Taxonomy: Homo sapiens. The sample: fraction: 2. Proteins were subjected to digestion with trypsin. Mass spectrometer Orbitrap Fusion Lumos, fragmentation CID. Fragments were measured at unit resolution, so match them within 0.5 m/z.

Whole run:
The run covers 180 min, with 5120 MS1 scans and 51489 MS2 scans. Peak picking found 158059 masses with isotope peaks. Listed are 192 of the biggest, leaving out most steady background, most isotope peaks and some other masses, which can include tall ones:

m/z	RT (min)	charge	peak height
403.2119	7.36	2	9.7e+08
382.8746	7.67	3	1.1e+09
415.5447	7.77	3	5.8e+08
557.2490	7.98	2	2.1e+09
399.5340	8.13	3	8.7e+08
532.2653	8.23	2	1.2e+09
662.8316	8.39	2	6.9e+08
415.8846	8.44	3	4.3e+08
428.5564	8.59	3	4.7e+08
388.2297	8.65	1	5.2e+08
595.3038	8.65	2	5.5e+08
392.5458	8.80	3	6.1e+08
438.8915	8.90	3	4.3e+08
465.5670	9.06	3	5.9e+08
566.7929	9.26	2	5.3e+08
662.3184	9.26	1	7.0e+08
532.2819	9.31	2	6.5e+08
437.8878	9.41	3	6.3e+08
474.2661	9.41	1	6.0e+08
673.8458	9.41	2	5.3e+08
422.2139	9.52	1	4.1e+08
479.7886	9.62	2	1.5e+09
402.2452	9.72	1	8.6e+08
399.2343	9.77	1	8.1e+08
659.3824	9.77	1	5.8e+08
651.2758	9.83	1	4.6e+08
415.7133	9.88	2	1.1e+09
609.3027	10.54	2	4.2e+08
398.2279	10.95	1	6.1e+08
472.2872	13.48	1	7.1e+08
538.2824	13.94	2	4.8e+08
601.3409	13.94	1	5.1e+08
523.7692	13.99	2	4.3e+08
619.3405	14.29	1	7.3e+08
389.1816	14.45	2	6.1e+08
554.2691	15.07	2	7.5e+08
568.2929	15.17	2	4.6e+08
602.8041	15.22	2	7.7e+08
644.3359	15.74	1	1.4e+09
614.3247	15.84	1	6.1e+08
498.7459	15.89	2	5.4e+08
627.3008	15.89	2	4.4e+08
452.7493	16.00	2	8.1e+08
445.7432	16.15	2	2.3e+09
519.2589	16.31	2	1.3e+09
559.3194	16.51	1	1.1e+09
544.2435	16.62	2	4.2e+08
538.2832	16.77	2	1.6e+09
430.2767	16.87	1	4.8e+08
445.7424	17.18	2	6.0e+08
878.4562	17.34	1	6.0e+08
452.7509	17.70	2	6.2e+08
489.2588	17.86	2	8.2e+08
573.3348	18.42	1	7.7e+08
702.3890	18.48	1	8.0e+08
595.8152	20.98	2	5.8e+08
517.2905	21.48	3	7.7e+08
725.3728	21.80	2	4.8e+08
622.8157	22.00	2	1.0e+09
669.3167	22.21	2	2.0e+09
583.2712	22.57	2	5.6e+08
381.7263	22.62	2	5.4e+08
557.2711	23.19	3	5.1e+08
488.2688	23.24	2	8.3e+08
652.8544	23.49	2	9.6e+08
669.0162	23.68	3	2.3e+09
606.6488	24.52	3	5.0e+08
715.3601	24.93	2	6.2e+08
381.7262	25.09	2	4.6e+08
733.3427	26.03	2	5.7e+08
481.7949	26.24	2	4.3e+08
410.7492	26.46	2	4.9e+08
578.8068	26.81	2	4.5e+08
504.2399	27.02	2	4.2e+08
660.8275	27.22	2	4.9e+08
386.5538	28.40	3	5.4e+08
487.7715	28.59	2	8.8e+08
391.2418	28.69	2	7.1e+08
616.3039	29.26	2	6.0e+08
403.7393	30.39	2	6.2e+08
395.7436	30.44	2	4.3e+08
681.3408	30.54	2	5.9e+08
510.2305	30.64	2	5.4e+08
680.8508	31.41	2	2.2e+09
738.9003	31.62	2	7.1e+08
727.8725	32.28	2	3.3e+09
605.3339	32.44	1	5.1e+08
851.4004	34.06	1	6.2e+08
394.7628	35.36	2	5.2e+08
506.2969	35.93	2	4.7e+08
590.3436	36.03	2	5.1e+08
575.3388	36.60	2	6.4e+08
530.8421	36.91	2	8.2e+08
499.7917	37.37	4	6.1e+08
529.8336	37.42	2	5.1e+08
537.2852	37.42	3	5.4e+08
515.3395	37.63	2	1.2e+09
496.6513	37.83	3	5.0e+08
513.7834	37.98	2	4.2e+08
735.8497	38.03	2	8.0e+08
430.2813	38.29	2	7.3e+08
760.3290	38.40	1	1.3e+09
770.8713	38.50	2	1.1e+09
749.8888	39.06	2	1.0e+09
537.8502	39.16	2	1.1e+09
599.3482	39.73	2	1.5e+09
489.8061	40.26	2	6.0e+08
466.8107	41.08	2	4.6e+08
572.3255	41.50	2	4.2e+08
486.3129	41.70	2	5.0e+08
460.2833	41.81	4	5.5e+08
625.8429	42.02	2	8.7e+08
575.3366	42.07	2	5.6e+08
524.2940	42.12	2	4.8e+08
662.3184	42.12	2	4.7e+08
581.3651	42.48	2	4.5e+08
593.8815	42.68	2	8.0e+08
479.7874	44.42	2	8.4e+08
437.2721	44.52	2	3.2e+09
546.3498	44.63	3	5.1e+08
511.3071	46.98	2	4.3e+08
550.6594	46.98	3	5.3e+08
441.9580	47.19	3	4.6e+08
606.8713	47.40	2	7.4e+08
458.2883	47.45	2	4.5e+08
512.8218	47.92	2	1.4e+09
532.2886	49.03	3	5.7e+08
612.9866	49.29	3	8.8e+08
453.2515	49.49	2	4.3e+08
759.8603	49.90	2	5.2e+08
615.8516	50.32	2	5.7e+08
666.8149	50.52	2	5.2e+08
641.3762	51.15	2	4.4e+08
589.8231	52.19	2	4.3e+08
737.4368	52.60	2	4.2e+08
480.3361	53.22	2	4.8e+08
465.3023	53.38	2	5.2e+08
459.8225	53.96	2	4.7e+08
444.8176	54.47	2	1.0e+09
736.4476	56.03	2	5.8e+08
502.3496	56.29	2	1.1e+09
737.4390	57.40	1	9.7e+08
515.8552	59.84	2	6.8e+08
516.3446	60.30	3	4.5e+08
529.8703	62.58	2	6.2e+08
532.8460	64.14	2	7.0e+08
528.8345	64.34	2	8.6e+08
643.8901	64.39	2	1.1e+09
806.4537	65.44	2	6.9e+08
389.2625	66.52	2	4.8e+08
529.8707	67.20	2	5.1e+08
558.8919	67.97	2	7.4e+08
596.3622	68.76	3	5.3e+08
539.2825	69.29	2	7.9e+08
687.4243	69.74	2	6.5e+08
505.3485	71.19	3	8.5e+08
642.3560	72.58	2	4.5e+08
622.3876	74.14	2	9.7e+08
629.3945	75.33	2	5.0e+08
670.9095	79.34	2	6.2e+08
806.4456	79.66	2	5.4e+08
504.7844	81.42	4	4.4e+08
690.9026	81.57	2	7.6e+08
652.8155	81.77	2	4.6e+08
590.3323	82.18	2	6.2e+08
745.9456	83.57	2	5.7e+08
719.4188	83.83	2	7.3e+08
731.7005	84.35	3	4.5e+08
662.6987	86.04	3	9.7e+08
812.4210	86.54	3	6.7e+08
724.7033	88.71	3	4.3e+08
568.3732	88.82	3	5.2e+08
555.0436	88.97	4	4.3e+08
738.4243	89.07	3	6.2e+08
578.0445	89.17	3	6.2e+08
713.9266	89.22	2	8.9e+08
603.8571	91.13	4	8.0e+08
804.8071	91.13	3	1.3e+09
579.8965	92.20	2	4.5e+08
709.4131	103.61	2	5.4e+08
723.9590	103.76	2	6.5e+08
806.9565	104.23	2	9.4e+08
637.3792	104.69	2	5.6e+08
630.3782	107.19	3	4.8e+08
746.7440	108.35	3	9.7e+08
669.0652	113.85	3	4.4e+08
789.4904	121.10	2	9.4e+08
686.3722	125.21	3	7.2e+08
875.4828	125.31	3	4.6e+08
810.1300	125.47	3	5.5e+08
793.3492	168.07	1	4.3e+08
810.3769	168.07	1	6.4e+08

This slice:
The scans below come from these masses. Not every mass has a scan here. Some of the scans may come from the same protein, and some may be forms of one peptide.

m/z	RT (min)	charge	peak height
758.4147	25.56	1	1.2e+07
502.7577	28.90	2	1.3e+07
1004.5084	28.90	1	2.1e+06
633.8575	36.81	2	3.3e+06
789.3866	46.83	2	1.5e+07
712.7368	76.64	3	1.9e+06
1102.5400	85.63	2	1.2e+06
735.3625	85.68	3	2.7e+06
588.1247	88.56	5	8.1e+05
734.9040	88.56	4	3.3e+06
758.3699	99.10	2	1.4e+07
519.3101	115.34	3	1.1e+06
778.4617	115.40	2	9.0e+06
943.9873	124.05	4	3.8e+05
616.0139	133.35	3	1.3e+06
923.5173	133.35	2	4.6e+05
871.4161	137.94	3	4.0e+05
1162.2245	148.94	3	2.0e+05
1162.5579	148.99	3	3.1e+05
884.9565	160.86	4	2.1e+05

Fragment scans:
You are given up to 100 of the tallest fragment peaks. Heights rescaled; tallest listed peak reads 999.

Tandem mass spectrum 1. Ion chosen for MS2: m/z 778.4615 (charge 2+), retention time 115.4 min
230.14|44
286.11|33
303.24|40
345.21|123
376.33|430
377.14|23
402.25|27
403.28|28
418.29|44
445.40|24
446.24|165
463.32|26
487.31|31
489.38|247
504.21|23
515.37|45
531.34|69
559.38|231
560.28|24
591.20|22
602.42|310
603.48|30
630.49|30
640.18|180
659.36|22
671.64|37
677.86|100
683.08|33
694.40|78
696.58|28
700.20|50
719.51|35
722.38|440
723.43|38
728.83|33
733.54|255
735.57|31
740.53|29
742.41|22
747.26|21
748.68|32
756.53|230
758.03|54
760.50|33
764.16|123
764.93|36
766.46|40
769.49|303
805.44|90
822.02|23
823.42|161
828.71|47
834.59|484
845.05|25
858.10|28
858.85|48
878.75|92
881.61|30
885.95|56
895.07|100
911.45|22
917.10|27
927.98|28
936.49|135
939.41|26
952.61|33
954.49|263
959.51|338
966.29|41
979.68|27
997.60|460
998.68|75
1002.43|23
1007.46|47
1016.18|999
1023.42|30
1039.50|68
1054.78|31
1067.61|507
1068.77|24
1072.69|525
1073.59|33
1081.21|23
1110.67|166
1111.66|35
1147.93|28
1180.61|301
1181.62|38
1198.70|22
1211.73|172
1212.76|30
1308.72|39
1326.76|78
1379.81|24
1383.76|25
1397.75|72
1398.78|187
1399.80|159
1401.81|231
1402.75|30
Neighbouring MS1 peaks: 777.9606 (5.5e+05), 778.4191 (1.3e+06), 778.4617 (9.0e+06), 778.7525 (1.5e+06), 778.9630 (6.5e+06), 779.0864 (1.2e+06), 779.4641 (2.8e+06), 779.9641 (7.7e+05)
What each peak is: y1 +K[TMT6plex] (376.33), y2 +I (489.38), y3 +L (602.42), y4 +M (733.54), y5 +T (834.59), y6 +Y (997.60), y7 +L (1110.67), y8 +T (1211.73), b1 +[TMT6plex]-D (345.21), b2 +T (446.24), b3 +L (559.38), b4 +Y (722.38), b5 +T (823.42), b6 +M (954.49), b7 +L (1067.61), b8 +I (1180.61), y6-H2O (979.68), b5-H2O (805.44), b6-H2O (936.49), a2 (418.29), a3 (531.34), a4 (694.40), precursor-H2O(2+) (769.49), y1 iso1 (377.14), b3 iso1 (560.28), y3 iso1 (603.48), b4 iso1 (723.43), y6 iso1 (998.68), b7 iso1 (1068.77), y7 iso1 (1111.66), b8 iso1 (1181.62), y8 iso1 (1212.76)
Match: [TMT6plex]-DTLYTMLIK[TMT6plex] (secure, 99%)

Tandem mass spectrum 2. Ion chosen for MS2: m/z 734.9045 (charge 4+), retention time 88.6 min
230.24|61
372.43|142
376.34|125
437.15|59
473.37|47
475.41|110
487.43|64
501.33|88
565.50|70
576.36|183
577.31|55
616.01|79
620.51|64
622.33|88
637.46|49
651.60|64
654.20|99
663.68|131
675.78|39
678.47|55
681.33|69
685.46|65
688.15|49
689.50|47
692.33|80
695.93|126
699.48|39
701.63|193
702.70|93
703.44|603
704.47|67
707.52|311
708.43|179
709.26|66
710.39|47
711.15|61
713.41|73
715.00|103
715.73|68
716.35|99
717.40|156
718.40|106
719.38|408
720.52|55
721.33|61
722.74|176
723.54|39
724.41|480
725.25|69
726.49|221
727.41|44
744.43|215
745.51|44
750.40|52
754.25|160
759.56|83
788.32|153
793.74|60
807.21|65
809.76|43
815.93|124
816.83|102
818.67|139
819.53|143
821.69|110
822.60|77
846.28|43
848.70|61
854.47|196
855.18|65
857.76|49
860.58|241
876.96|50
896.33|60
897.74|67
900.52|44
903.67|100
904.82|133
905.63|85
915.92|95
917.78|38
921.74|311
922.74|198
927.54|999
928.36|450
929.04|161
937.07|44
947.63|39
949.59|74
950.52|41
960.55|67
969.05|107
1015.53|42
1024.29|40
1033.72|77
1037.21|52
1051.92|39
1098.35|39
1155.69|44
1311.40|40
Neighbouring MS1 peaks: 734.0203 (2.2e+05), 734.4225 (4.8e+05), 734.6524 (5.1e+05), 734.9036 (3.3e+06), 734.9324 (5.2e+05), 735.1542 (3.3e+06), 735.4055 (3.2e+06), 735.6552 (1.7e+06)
What each peak is: y1 +K[TMT6plex] (376.34), y2 +V (475.41), y3 +T (576.36), y4 +M (707.52), y6 +NQ (949.59), y7(2+) +K[TMT6plex] (654.20), y9(2+) +SI (754.25), y10(2+) +E (818.67), y12(2+) +TA (904.82), y13(2+) +Q (969.05), b4(2+) (372.43), b6(2+) +EE (501.33), b11(2+) (759.56), b12(2+) +I (815.93), b13(3+) +K[TMT6plex] (663.68), b17(3+) (821.69), y3 iso1 (577.31), y4 iso1 (708.43), y6 iso1 (950.52)
Match: [TMT6plex]-ELRDEEQTAESIK[TMT6plex]NQMTVK[TMT6plex] (secure, 99%)

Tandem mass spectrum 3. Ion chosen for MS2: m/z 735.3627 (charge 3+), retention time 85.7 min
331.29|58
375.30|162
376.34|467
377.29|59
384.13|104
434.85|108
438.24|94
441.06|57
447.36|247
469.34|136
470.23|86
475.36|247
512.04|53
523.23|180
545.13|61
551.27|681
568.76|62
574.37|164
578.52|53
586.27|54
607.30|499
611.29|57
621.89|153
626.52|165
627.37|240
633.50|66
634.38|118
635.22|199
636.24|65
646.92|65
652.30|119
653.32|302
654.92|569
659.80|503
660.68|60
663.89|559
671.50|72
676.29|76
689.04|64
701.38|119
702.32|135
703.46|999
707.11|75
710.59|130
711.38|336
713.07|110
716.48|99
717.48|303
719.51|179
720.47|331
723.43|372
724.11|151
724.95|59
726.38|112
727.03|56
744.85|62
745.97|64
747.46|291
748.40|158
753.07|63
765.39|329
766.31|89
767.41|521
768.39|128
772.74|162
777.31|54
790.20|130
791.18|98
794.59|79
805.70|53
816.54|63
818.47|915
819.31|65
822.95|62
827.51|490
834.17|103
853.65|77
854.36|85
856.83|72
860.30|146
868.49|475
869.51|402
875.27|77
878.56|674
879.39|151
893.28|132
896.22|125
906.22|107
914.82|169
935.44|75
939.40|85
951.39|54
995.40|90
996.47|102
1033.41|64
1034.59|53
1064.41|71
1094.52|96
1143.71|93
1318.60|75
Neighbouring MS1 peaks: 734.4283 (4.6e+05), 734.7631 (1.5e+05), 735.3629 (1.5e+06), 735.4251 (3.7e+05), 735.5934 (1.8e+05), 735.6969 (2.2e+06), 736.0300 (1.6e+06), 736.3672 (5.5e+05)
What each peak is: y1 +K[TMT6plex] (376.34), y2 +A (447.36), y3 +C[Carbamidomethyl] (607.30), y4 +C[Carbamidomethyl] (767.41), y5 +T (868.49), y5(2+) (434.85), y6 +A (939.40), y8(2+) +DT (578.52), y10(2+) +GG (635.22), y11(2+) +G (663.89), y12(2+) +I (720.47), y14(2+) +TI (827.51), b2 +[TMT6plex]-GC[Trioxidation] (438.24), b3 +I (551.27), b4 +T (652.30), b5 +I (765.39), b6 +I (878.56), b7 +G (935.44), b11(2+) (633.50), b13(2+) +AT (719.51), b16(2+) +C[Carbamidomethyl]C[Carbamidomethyl]A (914.82), y10-H2O(2+) (626.52), b4-H2O (634.38), b5-H2O (747.46), b12-H2O(2+) (659.80), b13-H2O(2+) (710.59), a3 (523.23), y1 iso1 (377.29), b5-H2O iso1 (748.40), b5 iso1 (766.31), y4 iso1 (768.39)
Match: [TMT6plex]-GC[Trioxidation]ITIIGGGDTATC[Carbamidomethyl]C[Carbamidomethyl]AK[TMT6plex] (probable, 85%) / another sequence or form (outside chance, 15%)

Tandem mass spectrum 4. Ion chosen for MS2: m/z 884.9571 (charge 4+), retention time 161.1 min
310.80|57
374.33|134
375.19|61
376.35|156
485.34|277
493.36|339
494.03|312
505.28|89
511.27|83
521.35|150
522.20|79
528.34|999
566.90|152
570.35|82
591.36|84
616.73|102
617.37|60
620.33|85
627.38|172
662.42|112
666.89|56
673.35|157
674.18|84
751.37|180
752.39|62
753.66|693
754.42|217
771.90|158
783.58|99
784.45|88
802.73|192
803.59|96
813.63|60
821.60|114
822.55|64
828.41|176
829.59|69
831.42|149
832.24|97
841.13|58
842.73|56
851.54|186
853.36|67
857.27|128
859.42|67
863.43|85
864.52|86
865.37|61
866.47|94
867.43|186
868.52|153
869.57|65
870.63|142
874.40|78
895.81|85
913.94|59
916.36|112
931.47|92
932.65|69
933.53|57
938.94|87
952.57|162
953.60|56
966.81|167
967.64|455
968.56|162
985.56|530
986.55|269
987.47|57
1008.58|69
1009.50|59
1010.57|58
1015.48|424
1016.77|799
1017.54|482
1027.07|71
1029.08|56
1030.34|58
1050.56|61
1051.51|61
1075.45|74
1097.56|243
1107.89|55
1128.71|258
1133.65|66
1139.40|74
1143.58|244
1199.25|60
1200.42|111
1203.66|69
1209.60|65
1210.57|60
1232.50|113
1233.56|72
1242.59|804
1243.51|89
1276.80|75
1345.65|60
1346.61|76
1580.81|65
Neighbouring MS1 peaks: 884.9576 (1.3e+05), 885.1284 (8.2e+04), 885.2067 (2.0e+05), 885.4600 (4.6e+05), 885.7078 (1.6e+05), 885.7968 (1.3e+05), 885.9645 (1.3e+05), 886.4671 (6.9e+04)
What each peak is: y1 +K[TMT6plex] (376.35), y3 +QS (591.36), y4 +A (662.42), y7 +PPE (985.56), y7(2+) (493.36), y8(2+) +F (566.90), y11(2+) +PFE (753.66), y13(2+) +GV (831.42), y17(2+) (1107.89), b7 (967.64), b9 +LE (1209.60), b12(2+) +NEL (783.58), b13(2+) +M[Oxidation] (857.27), b14(2+) +Y (938.94), b16(2+) +GV (1016.77), b5-H2O (751.37), b6-NH3 (851.54), b7 iso1 (968.56), b9 iso1 (1210.57)
Match: [TMT6plex]-DNNPVVVLENELM[Oxidation]YGVPFEFPPEAQSK[TMT6plex] (secure, 99%)

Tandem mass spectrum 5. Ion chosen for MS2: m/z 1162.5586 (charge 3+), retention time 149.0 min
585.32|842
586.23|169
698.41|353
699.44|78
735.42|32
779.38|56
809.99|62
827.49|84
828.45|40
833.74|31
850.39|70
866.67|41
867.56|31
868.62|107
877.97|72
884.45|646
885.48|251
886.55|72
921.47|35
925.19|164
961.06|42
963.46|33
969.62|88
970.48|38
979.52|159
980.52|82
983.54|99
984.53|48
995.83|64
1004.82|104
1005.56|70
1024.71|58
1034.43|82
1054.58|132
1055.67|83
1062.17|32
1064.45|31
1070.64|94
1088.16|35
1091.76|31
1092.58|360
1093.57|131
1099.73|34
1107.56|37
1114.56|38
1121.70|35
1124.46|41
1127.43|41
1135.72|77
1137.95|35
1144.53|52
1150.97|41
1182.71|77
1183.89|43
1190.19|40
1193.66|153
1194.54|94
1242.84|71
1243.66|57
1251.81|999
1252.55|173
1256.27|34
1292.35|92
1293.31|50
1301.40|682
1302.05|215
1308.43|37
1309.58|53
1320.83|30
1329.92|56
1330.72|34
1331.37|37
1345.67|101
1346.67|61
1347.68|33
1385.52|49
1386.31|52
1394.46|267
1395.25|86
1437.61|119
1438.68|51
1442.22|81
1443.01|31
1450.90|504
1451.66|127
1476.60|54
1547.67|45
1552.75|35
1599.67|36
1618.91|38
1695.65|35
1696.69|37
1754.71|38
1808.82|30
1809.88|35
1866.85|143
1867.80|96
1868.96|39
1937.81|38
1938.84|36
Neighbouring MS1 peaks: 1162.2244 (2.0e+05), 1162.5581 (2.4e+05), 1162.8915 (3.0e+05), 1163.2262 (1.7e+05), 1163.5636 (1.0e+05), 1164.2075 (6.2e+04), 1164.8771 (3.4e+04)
What each peak is: y5 (585.32), y6 +L (698.41), y7 +E (827.49), y8 +G (884.45), y9 +V (983.54), y10 +A (1054.58), y11 +Q (1182.71), y12 +Y (1345.67), y15 +AAM (1618.91), y15(2+) (809.99), y19(2+) (1024.71), b5 (779.38), b6 +A (850.39), b7 +E (979.52), b8 +I (1092.58), b9 +T (1193.66), b11 +DE (1437.61), b12 +D (1552.75), b15 +NSI (1866.85), b16(2+) +A (969.62), b17(2+) +A (1004.82), b18(2+) +M (1070.64), b21(2+) +YQA (1251.81), b22(2+) +V (1301.40), b24(2+) +GE (1394.46), b25(2+) +L (1450.90), b15-H2O(2+) (925.19), b22-H2O(2+) (1292.35), y5 iso1 (586.23), y6 iso1 (699.44), y7 iso1 (828.45), y8 iso1 (885.48), b7 iso1 (980.52), y9 iso1 (984.53), y10 iso1 (1055.67), b8 iso1 (1093.57), y11 iso1 (1183.89), b9 iso1 (1194.54), y12 iso1 (1346.67), b11 iso1 (1438.68), b15 iso1 (1867.80)
Match: [TMT6plex]-AFMEAAEITDEDNSIAAMYQAVGELPQANR as its M+1 isotope (probable, 95%)

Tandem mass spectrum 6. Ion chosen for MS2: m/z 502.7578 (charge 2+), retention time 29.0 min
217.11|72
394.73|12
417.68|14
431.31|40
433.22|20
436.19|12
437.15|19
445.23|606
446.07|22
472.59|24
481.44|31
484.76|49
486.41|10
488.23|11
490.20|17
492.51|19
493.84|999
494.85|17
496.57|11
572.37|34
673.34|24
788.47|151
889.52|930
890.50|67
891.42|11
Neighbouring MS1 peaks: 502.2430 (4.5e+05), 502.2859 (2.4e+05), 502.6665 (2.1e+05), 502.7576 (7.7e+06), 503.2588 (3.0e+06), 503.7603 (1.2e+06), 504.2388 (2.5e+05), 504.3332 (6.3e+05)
What each peak is: y2 +TP (217.11), y4 +TD (433.22), b3 +[TMT6plex]-QDV (572.37), b4 +T (673.34), b5 +D (788.47), b6 +T (889.52), a2 (445.23), precursor-H2O(2+) (493.84), b6 iso1 (890.50)
Match: [TMT6plex]-QDVTDTP (probable, 95%)

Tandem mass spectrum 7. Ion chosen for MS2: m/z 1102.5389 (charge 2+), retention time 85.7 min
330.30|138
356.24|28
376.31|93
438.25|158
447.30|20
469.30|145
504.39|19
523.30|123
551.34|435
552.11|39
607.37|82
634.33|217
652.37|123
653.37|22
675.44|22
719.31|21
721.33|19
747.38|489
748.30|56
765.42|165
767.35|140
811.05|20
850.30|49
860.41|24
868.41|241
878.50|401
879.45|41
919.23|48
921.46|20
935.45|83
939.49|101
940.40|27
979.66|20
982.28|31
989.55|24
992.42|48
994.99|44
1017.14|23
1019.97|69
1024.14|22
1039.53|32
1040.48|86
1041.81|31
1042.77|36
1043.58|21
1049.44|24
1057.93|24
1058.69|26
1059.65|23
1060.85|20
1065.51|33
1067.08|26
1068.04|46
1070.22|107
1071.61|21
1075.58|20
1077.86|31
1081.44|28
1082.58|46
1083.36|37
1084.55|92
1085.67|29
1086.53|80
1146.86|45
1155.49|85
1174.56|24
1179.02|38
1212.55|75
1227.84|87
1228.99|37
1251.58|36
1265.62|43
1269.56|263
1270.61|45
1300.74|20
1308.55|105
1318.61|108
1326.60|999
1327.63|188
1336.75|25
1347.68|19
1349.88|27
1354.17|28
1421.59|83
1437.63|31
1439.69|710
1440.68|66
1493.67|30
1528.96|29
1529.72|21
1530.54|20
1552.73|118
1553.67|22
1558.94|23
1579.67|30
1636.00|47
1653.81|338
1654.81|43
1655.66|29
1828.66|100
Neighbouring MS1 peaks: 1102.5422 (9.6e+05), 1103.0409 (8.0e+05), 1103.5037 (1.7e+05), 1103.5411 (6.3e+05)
Same neutral mass as scan 3, in a different charge state and at about the same time. The peaks in common include that scan's b6, b7, y1, y2, y3, y4, y5 and y6.
What each peak is: y1 +K[TMT6plex] (376.31), y2 +A (447.30), y3 +C[Carbamidomethyl] (607.37), y4 +C[Carbamidomethyl] (767.35), y5 +T (868.41), y6 +A (939.49), y7 +T (1040.48), y8 +D (1155.49), y9 +G (1212.55), y10 +G (1269.56), y11 +G (1326.60), y12 +I (1439.69), y13 +I (1552.73), y14 +T (1653.81), b2 +[TMT6plex]-GC[Trioxidation] (438.25), b3 +I (551.34), b4 +T (652.37), b5 +I (765.42), b6 +I (878.50), b7 +G (935.45), b8 +G (992.42), b9 +G (1049.44), b11 +DT (1265.62), b12 +A (1336.75), b13 +T (1437.63), y6-H2O (921.46), y10-H2O (1251.58), y11-H2O (1308.55), y12-H2O (1421.59), b4-H2O (634.33), b5-H2O (747.38), b6-H2O (860.41), b12-H2O (1318.61), b14-H2O (1579.67), a3 (523.30), b4 iso1 (653.37), b5-H2O iso1 (748.30), b6 iso1 (879.45), y6 iso1 (940.40), y10 iso1 (1270.61), y11 iso1 (1327.63), y12 iso1 (1440.68), y13 iso1 (1553.67), y14 iso1 (1654.81)
Match: [TMT6plex]-GC[Trioxidation]ITIIGGGDTATC[Carbamidomethyl]C[Carbamidomethyl]AK[TMT6plex] (probable, 90%)

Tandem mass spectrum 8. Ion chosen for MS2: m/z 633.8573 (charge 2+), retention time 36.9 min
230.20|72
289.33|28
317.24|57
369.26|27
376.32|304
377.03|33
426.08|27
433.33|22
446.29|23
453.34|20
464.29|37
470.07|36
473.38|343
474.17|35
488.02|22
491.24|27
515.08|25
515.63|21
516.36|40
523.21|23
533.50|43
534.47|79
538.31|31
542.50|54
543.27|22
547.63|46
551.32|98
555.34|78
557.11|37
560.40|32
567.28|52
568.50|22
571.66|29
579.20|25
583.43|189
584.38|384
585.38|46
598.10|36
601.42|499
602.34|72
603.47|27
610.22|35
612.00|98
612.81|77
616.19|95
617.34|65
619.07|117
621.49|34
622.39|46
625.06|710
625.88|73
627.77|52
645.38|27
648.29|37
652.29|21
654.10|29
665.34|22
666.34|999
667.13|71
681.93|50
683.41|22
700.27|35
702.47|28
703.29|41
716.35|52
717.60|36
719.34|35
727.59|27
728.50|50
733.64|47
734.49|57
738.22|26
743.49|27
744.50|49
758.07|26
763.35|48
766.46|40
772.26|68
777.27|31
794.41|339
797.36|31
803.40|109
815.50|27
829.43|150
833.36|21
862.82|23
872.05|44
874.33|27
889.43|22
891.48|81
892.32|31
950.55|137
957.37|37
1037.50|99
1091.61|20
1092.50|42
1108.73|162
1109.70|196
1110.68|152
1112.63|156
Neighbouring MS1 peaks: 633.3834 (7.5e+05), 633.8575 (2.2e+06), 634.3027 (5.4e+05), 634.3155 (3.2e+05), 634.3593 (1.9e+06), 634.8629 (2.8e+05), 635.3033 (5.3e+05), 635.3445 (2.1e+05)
What each peak is: y1 +K[TMT6plex] (376.32), y2 +P (473.38), y3 +Q (601.42), y4 +D (716.35), y5 +S (803.40), y6 +F (950.55), b1 +[TMT6plex]-S (317.24), b2 +F (464.29), b3 +S (551.32), b4 +D (666.34), b5 +Q (794.41), b6 +P (891.48), y3-H2O (583.43), y3-NH3 (584.38), b2-H2O (446.29), a1 (289.33), precursor-H2O(2+) (625.06), y3-NH3 iso1 (585.38), y3 iso1 (602.34), b6 iso1 (892.32)
Match: [TMT6plex]-SFSDQPK[TMT6plex] (secure, 99%)

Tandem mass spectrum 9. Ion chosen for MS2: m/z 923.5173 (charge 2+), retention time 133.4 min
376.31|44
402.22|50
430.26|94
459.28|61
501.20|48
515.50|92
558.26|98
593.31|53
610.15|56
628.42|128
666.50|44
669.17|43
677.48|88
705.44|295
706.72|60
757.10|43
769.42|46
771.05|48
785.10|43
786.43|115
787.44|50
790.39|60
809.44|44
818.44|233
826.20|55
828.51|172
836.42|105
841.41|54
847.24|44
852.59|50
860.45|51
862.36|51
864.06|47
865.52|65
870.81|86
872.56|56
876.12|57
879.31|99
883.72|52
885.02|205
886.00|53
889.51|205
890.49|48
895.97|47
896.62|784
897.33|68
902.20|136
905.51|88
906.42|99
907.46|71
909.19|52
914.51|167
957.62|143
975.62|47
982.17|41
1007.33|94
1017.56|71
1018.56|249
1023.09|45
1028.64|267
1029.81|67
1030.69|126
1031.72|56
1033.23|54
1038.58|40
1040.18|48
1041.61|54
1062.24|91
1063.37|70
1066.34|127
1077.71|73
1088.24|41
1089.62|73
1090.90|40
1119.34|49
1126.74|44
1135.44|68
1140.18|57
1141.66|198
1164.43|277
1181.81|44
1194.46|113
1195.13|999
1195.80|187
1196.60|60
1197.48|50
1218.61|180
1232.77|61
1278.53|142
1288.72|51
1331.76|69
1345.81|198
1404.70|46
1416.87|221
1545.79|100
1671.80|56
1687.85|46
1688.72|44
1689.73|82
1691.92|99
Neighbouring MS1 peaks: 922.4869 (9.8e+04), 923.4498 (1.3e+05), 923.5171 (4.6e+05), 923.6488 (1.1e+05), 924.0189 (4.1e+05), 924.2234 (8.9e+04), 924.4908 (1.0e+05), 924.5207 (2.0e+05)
What each peak is: y5 (628.42), y7 +AE (828.51), y8 +E (957.62), y9 +A (1028.64), y10 +L (1141.66), y11 +F (1288.72), y12 +G (1345.81), y13 +A (1416.87), y14 +E (1545.79), b2 +[TMT6plex]-AE (430.26), b4 +AG (558.26), b5 +F (705.44), b6 +L (818.44), b7 +A (889.51), b8 +E (1018.56), b9 +A (1089.62), b10 +E (1218.61), b11 +L (1331.76), b14 +LNL (1671.80), a5 (677.48), a6 (790.39), precursor-H2O(2+) (914.51), b7 iso1 (890.49), y9 iso1 (1029.81)
Match: [TMT6plex]-AEAGFLAEAELLNLR (secure, 99%)

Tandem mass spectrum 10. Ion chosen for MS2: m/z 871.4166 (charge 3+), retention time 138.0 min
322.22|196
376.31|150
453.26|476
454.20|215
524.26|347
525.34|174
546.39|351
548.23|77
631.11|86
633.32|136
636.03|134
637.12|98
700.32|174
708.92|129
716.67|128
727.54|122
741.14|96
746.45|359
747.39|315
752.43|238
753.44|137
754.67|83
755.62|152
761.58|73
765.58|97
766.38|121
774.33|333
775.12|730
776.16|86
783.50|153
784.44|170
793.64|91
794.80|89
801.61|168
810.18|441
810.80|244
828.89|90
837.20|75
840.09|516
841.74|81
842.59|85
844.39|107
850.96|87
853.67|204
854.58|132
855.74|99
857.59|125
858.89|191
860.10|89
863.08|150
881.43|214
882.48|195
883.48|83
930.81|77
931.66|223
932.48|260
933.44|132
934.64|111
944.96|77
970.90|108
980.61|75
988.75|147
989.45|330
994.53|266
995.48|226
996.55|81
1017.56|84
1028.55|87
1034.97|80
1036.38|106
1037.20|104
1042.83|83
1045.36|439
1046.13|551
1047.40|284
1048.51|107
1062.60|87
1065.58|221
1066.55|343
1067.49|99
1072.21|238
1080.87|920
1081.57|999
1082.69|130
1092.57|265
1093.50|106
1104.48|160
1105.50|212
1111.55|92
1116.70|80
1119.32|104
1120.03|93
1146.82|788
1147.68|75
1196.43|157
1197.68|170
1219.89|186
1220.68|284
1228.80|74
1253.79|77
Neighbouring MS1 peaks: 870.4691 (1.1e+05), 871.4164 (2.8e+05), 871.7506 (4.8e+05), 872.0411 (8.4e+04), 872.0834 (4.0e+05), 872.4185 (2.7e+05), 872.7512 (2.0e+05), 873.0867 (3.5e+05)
What each peak is: y2 +FR (322.22), y3 +M (453.26), y4 +A (524.26), y6 +DL (752.43), y7 +E (881.43), y8 +L (994.53), y9 +A (1065.58), y14(2+) (783.50), b3 +[TMT6plex]-C[Carbamidomethyl]GV (546.39), b4 +S (633.32), b5 +I (746.45), b7 +GE (932.48), b9 +DG (1104.48), b12(2+) +PSQ (708.92), b13(2+) +M (774.33), b14(2+) +A (810.18), b16(2+) +LE (930.81), b17(2+) +D (988.75), b18(2+) +L (1045.36), b19(2+) +A (1080.87), b21(2+) +MF (1219.89), y6 iso1 (753.44), b7 iso1 (933.44)
Match: [TMT6plex]-C[Carbamidomethyl]GVSIGEDGPSQMALEDLAMFR (secure, 99%)

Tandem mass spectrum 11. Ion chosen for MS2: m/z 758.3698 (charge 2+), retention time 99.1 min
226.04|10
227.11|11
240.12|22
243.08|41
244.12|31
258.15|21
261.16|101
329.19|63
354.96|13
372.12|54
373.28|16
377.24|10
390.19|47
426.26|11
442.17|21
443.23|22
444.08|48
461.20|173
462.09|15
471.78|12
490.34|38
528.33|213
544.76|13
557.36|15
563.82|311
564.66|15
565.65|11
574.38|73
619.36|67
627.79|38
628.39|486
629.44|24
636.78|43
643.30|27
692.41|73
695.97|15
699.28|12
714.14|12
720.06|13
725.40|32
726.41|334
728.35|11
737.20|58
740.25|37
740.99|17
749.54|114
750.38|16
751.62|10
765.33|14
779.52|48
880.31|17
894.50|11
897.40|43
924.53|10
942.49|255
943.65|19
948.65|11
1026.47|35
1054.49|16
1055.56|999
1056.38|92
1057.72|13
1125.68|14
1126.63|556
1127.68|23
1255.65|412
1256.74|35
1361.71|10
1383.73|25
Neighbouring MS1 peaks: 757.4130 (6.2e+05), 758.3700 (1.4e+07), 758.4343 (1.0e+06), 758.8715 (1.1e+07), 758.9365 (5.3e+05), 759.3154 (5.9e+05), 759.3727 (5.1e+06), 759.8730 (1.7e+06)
What each peak is: y2 +QN (261.16), y3 +E (390.19), y4 +A (461.20), y5 +I (574.38), y7 +C[Carbamidomethyl]Y (897.40), y8 +E (1026.47), b2 +[TMT6plex]-FI (490.34), b3 +E (619.36), b4 +C[Carbamidomethyl] (779.52), b5 +Y (942.49), b6 +I (1055.56), b7 +A (1126.63), b8 +E (1255.65), b9 +Q (1383.73), y2-H2O (243.08), y3-H2O (372.12), y4-H2O (443.23), precursor-H2O(2+) (749.54), y3-H2O iso1 (373.28), y4 iso1 (462.09), b5 iso1 (943.65), b6 iso1 (1056.38), b7 iso1 (1127.68), b8 iso1 (1256.74)
Match: [TMT6plex]-FIEC[Carbamidomethyl]YIAEQN (secure, 99%)

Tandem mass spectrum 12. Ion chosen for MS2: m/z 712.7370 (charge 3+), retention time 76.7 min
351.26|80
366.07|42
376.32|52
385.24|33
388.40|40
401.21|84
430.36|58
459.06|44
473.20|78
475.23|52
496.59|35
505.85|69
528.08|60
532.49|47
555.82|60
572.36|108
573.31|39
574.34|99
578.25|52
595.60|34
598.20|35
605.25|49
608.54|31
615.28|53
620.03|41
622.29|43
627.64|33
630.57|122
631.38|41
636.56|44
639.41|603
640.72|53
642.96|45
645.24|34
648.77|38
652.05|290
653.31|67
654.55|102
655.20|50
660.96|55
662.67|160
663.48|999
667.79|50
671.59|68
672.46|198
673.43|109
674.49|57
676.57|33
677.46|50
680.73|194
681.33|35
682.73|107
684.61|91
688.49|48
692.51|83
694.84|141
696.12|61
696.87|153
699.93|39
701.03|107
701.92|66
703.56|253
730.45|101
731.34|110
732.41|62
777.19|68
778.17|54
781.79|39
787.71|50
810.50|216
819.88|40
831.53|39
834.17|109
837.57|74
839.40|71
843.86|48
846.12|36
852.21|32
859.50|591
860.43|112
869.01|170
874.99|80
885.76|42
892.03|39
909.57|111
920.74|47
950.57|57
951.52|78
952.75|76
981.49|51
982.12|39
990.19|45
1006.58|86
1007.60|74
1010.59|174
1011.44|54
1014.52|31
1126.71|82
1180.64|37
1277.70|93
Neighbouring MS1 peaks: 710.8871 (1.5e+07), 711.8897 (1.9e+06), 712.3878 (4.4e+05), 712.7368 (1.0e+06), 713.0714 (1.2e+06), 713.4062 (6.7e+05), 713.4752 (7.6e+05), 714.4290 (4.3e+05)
What each peak is: y5 (572.36), y7 +TH (810.50), y8 +V (909.57), y9 +T (1010.59), y9(2+) (505.85), y11 +GI (1180.64), y12 +P (1277.70), y12(2+) (639.41), b3 +[TMT6plex]-SSA (475.23), b4 +V (574.34), b6 +VG (730.45), b7 +E (859.50), b10 +PGI (1126.71), b12(2+) +TV (663.48), b16(2+) (874.99), y12-H2O(2+) (630.57), y5 iso1 (573.31), b7 iso1 (860.43), y9 iso1 (1011.44)
Match: [TMT6plex]-SSAVVGEPGITVTHLAVNR (secure, 99%)

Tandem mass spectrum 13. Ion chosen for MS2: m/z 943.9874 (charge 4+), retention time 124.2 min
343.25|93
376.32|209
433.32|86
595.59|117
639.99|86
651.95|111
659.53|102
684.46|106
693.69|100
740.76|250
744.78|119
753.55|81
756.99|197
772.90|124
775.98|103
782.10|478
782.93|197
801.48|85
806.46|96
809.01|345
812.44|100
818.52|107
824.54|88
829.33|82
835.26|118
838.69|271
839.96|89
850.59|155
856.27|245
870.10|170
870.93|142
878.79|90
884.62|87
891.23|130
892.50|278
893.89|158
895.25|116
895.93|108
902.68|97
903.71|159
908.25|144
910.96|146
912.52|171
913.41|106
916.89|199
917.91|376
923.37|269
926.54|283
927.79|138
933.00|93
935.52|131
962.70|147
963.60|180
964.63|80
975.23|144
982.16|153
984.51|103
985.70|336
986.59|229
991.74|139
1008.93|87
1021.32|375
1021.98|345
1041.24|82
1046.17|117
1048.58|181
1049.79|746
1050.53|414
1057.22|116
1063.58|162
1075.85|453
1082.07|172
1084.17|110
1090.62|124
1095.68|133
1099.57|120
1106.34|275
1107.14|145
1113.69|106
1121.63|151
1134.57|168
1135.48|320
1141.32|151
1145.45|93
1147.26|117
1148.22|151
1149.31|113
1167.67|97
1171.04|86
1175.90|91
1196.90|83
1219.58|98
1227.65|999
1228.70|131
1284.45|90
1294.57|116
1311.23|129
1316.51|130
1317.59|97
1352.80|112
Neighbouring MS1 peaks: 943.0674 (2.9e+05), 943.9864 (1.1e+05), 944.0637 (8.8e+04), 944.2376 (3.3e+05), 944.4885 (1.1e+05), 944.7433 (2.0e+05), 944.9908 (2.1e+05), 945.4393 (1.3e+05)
What each peak is: y1 +K[TMT6plex] (376.32), y4 +YFD (801.48), y13(2+) (985.70), y14(2+) +A (1021.32), y15(2+) +G (1049.79), y16(2+) +L (1106.34), y17(2+) +G (1134.57), b8 (1063.58), b14(2+) (782.10), b15(2+) +L (838.69), b17(2+) +GA (902.68)
Match: [TMT6plex]-QAFTDVATGSLGQGLGAAC[Carbamidomethyl]GMAYTGK[TMT6plex]YFDK[TMT6plex] (secure, 99%)

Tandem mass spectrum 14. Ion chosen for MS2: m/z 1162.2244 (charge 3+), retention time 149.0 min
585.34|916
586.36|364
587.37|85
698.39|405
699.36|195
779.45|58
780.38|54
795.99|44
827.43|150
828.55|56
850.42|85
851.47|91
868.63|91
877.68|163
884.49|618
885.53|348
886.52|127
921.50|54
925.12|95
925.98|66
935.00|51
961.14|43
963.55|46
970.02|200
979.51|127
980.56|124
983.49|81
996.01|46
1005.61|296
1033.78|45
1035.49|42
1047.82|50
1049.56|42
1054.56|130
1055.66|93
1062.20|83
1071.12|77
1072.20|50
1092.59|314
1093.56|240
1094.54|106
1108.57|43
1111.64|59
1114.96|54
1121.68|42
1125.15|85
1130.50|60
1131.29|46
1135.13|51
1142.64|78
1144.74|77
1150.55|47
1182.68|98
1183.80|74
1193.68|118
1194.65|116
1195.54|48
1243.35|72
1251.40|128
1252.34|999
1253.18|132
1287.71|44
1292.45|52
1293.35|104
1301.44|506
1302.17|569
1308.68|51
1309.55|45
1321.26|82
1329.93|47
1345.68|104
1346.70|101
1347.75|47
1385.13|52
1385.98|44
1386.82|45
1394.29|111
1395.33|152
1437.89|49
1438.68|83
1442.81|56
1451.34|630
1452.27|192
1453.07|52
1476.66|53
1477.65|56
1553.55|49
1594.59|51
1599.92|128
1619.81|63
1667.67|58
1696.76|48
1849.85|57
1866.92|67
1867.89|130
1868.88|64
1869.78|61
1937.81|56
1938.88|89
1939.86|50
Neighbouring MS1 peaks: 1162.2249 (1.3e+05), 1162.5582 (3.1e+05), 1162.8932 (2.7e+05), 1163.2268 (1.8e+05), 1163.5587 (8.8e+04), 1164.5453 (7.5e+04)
What each peak is: y5 (585.34), y6 +L (698.39), y7 +E (827.43), y8 +G (884.49), y9 +V (983.49), y10 +A (1054.56), y11 +Q (1182.68), y12 +Y (1345.68), y13 +M (1476.66), b5 (779.45), b6 +A (850.42), b7 +E (979.51), b8 +I (1092.59), b9 +T (1193.68), b10 +D (1308.68), b15 (1866.92), b16 +A (1937.81), b21(2+) (1251.40), b22(2+) +V (1301.44), b24(2+) +GE (1394.29), b15-NH3 (1849.85), b15-H2O(2+) (925.12), b17-H2O(2+) (996.01), b24-H2O(2+) (1385.13), y5 iso1 (586.36), y6 iso1 (699.36), y7 iso1 (828.55), y8 iso1 (885.53), y10 iso1 (1055.66), b8 iso1 (1093.56), y11 iso1 (1183.80), b10 iso1 (1309.55), y12 iso1 (1346.70), y13 iso1 (1477.65)
Match: [TMT6plex]-AFMEAAEITDEDNSIAAMYQAVGELPQANR (secure, 99%)

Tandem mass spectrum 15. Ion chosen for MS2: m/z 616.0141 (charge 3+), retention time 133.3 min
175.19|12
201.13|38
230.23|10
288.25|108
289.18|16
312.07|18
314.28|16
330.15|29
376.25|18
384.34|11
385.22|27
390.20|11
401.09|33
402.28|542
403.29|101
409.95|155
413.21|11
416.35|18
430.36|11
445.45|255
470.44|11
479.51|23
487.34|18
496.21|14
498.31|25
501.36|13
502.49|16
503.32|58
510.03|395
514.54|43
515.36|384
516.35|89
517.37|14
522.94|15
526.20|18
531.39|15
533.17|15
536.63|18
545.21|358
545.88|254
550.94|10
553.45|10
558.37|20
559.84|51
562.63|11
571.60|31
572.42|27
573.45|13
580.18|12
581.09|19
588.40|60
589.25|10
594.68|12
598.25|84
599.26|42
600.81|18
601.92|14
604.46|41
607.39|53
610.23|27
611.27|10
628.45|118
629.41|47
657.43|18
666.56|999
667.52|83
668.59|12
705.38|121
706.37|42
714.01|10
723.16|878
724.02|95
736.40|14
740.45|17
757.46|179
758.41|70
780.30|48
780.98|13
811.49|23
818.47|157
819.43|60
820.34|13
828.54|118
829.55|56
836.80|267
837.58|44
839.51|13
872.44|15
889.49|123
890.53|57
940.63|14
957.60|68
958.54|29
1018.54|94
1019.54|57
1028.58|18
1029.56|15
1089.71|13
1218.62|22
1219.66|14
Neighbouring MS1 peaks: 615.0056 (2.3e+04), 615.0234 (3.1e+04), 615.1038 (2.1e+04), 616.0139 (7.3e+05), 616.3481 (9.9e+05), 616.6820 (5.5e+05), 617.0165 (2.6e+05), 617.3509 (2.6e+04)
The same neutral mass as scan 9, in a different charge state and at about the same time. Shared peaks include that scan's b5, b6, b7, b8, b10, y5, y7 and y8.
What each peak is: y2 +LR (288.25), y3 +N (402.28), y4 +L (515.36), y5 +L (628.45), y6 +E (757.46), y7 +A (828.54), y8 +E (957.60), y8(2+) (479.51), y10(2+) +LA (571.60), b4 (558.37), b5 +F (705.38), b6 +L (818.47), b6(2+) (409.95), b7 +A (889.49), b7(2+) (445.45), b8 +E (1018.54), b8(2+) (510.03), b9(2+) +A (545.21), b10 +E (1218.62), b11(2+) +L (666.56), b12(2+) +L (723.16), b14(2+) +NL (836.80), y3-NH3 (385.22), y4-NH3 (498.31), y7-NH3 (811.49), y3 iso1 (403.29), y4 iso1 (516.35), y5 iso1 (629.41), b5 iso1 (706.37), y6 iso1 (758.41), b6 iso1 (819.43), y7 iso1 (829.55), b7 iso1 (890.53), y8 iso1 (958.54), b8 iso1 (1019.54), b10 iso1 (1219.66)
Match: [TMT6plex]-AEAGFLAEAELLNLR (secure, 99%)

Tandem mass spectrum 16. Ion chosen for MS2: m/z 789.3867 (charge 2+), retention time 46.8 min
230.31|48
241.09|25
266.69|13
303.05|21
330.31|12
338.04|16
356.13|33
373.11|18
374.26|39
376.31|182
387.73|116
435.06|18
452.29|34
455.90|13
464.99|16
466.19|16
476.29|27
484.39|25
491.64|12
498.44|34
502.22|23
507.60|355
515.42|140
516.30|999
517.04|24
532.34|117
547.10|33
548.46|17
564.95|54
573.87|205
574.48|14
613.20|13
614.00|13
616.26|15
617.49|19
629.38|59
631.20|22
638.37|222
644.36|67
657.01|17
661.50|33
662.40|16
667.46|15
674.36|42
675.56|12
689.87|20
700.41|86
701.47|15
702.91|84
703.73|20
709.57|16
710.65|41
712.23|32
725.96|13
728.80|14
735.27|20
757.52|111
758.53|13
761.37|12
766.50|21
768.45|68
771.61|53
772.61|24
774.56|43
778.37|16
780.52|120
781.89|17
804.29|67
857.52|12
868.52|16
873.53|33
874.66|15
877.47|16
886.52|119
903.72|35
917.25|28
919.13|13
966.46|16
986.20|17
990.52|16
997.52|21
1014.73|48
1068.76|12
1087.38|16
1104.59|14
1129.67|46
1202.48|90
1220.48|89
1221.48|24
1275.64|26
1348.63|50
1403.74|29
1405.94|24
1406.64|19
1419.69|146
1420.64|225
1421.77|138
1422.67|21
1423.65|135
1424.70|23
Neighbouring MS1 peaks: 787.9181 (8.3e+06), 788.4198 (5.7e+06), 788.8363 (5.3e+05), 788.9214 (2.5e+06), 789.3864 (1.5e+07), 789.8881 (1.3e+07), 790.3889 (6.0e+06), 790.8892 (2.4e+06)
What each peak is: y1 +K[TMT6plex] (376.31), y2 +R (532.34), y3 +E (661.50), y4 +L (774.56), y5 +E (903.72), y5(2+) (452.29), y6(2+) +Q (516.30), y7(2+) +D (573.87), y8 +E (1275.64), y8(2+) (638.37), y9(2+) +E (702.91), b2 +[Acetyl]-ME (303.05), b4 +ED (547.10), b6 +QE (804.29), b7 +L (917.25), b9 +ER (1202.48), y2-NH3 (515.42), y3-NH3 (644.36), y4-NH3 (757.52), y5-NH3 (886.52), y6-NH3 (1014.73), y6-H2O(2+) (507.60), y7-NH3 (1129.67), precursor-H2O(2+) (780.52), y3 iso1 (662.40), y4-NH3 iso1 (758.53)
Match: [Acetyl]-MEEDQELERK[TMT6plex] (secure, 99%)

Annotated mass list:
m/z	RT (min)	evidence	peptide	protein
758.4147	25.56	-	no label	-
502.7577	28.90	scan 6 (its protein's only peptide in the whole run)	[TMT6plex]-QDVTDTP	PDCD2 (rests on one peptide)
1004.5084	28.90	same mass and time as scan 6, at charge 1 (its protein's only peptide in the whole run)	[TMT6plex]-QDVTDTP	PDCD2 (rests on one peptide)
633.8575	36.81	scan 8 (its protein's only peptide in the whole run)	[TMT6plex]-SFSDQPK[TMT6plex]	SYDE2 (or a close relative) (rests on one peptide)
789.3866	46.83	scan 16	[Acetyl]-MEEDQELERK[TMT6plex]	POLR1D
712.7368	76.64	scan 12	[TMT6plex]-SSAVVGEPGITVTHLAVNR	TKT
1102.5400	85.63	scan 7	[TMT6plex]-GC[Trioxidation]ITIIGGGDTATC[Carbamidomethyl]C[Carbamidomethyl]AK[TMT6plex]	PGK1
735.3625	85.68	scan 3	[TMT6plex]-GC[Trioxidation]ITIIGGGDTATC[Carbamidomethyl]C[Carbamidomethyl]AK[TMT6plex]	PGK1
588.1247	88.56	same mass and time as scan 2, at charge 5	[TMT6plex]-ELRDEEQTAESIK[TMT6plex]NQMTVK[TMT6plex]	MCM6
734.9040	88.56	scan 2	[TMT6plex]-ELRDEEQTAESIK[TMT6plex]NQMTVK[TMT6plex]	MCM6
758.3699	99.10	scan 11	[TMT6plex]-FIEC[Carbamidomethyl]YIAEQN	TKT
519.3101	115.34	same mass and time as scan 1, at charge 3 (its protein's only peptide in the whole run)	[TMT6plex]-DTLYTMLIK[TMT6plex]	TNFRSF10B (rests on one peptide)
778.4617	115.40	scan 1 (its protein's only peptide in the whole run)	[TMT6plex]-DTLYTMLIK[TMT6plex]	TNFRSF10B (rests on one peptide)
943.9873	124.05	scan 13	[TMT6plex]-QAFTDVATGSLGQGLGAAC[Carbamidomethyl]GMAYTGK[TMT6plex]YFDK[TMT6plex]	TKT
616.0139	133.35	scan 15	[TMT6plex]-AEAGFLAEAELLNLR	TKT
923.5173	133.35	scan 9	[TMT6plex]-AEAGFLAEAELLNLR	TKT
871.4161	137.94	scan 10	[TMT6plex]-C[Carbamidomethyl]GVSIGEDGPSQMALEDLAMFR	TKT
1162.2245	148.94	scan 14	[TMT6plex]-AFMEAAEITDEDNSIAAMYQAVGELPQANR	RACGAP1
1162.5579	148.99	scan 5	[TMT6plex]-AFMEAAEITDEDNSIAAMYQAVGELPQANR as its M+1 isotope	RACGAP1
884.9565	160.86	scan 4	[TMT6plex]-DNNPVVVLENELM[Oxidation]YGVPFEFPPEAQSK[TMT6plex]	PDHB

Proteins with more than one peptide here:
- Scans 9, 10, 11, 12, 13 and 15: 5 peptides of Transketolase (TKT, P29401). These scans cover residues 87-101, 115-144, 359-368, 417-438 and 573-591 of its 623 residues.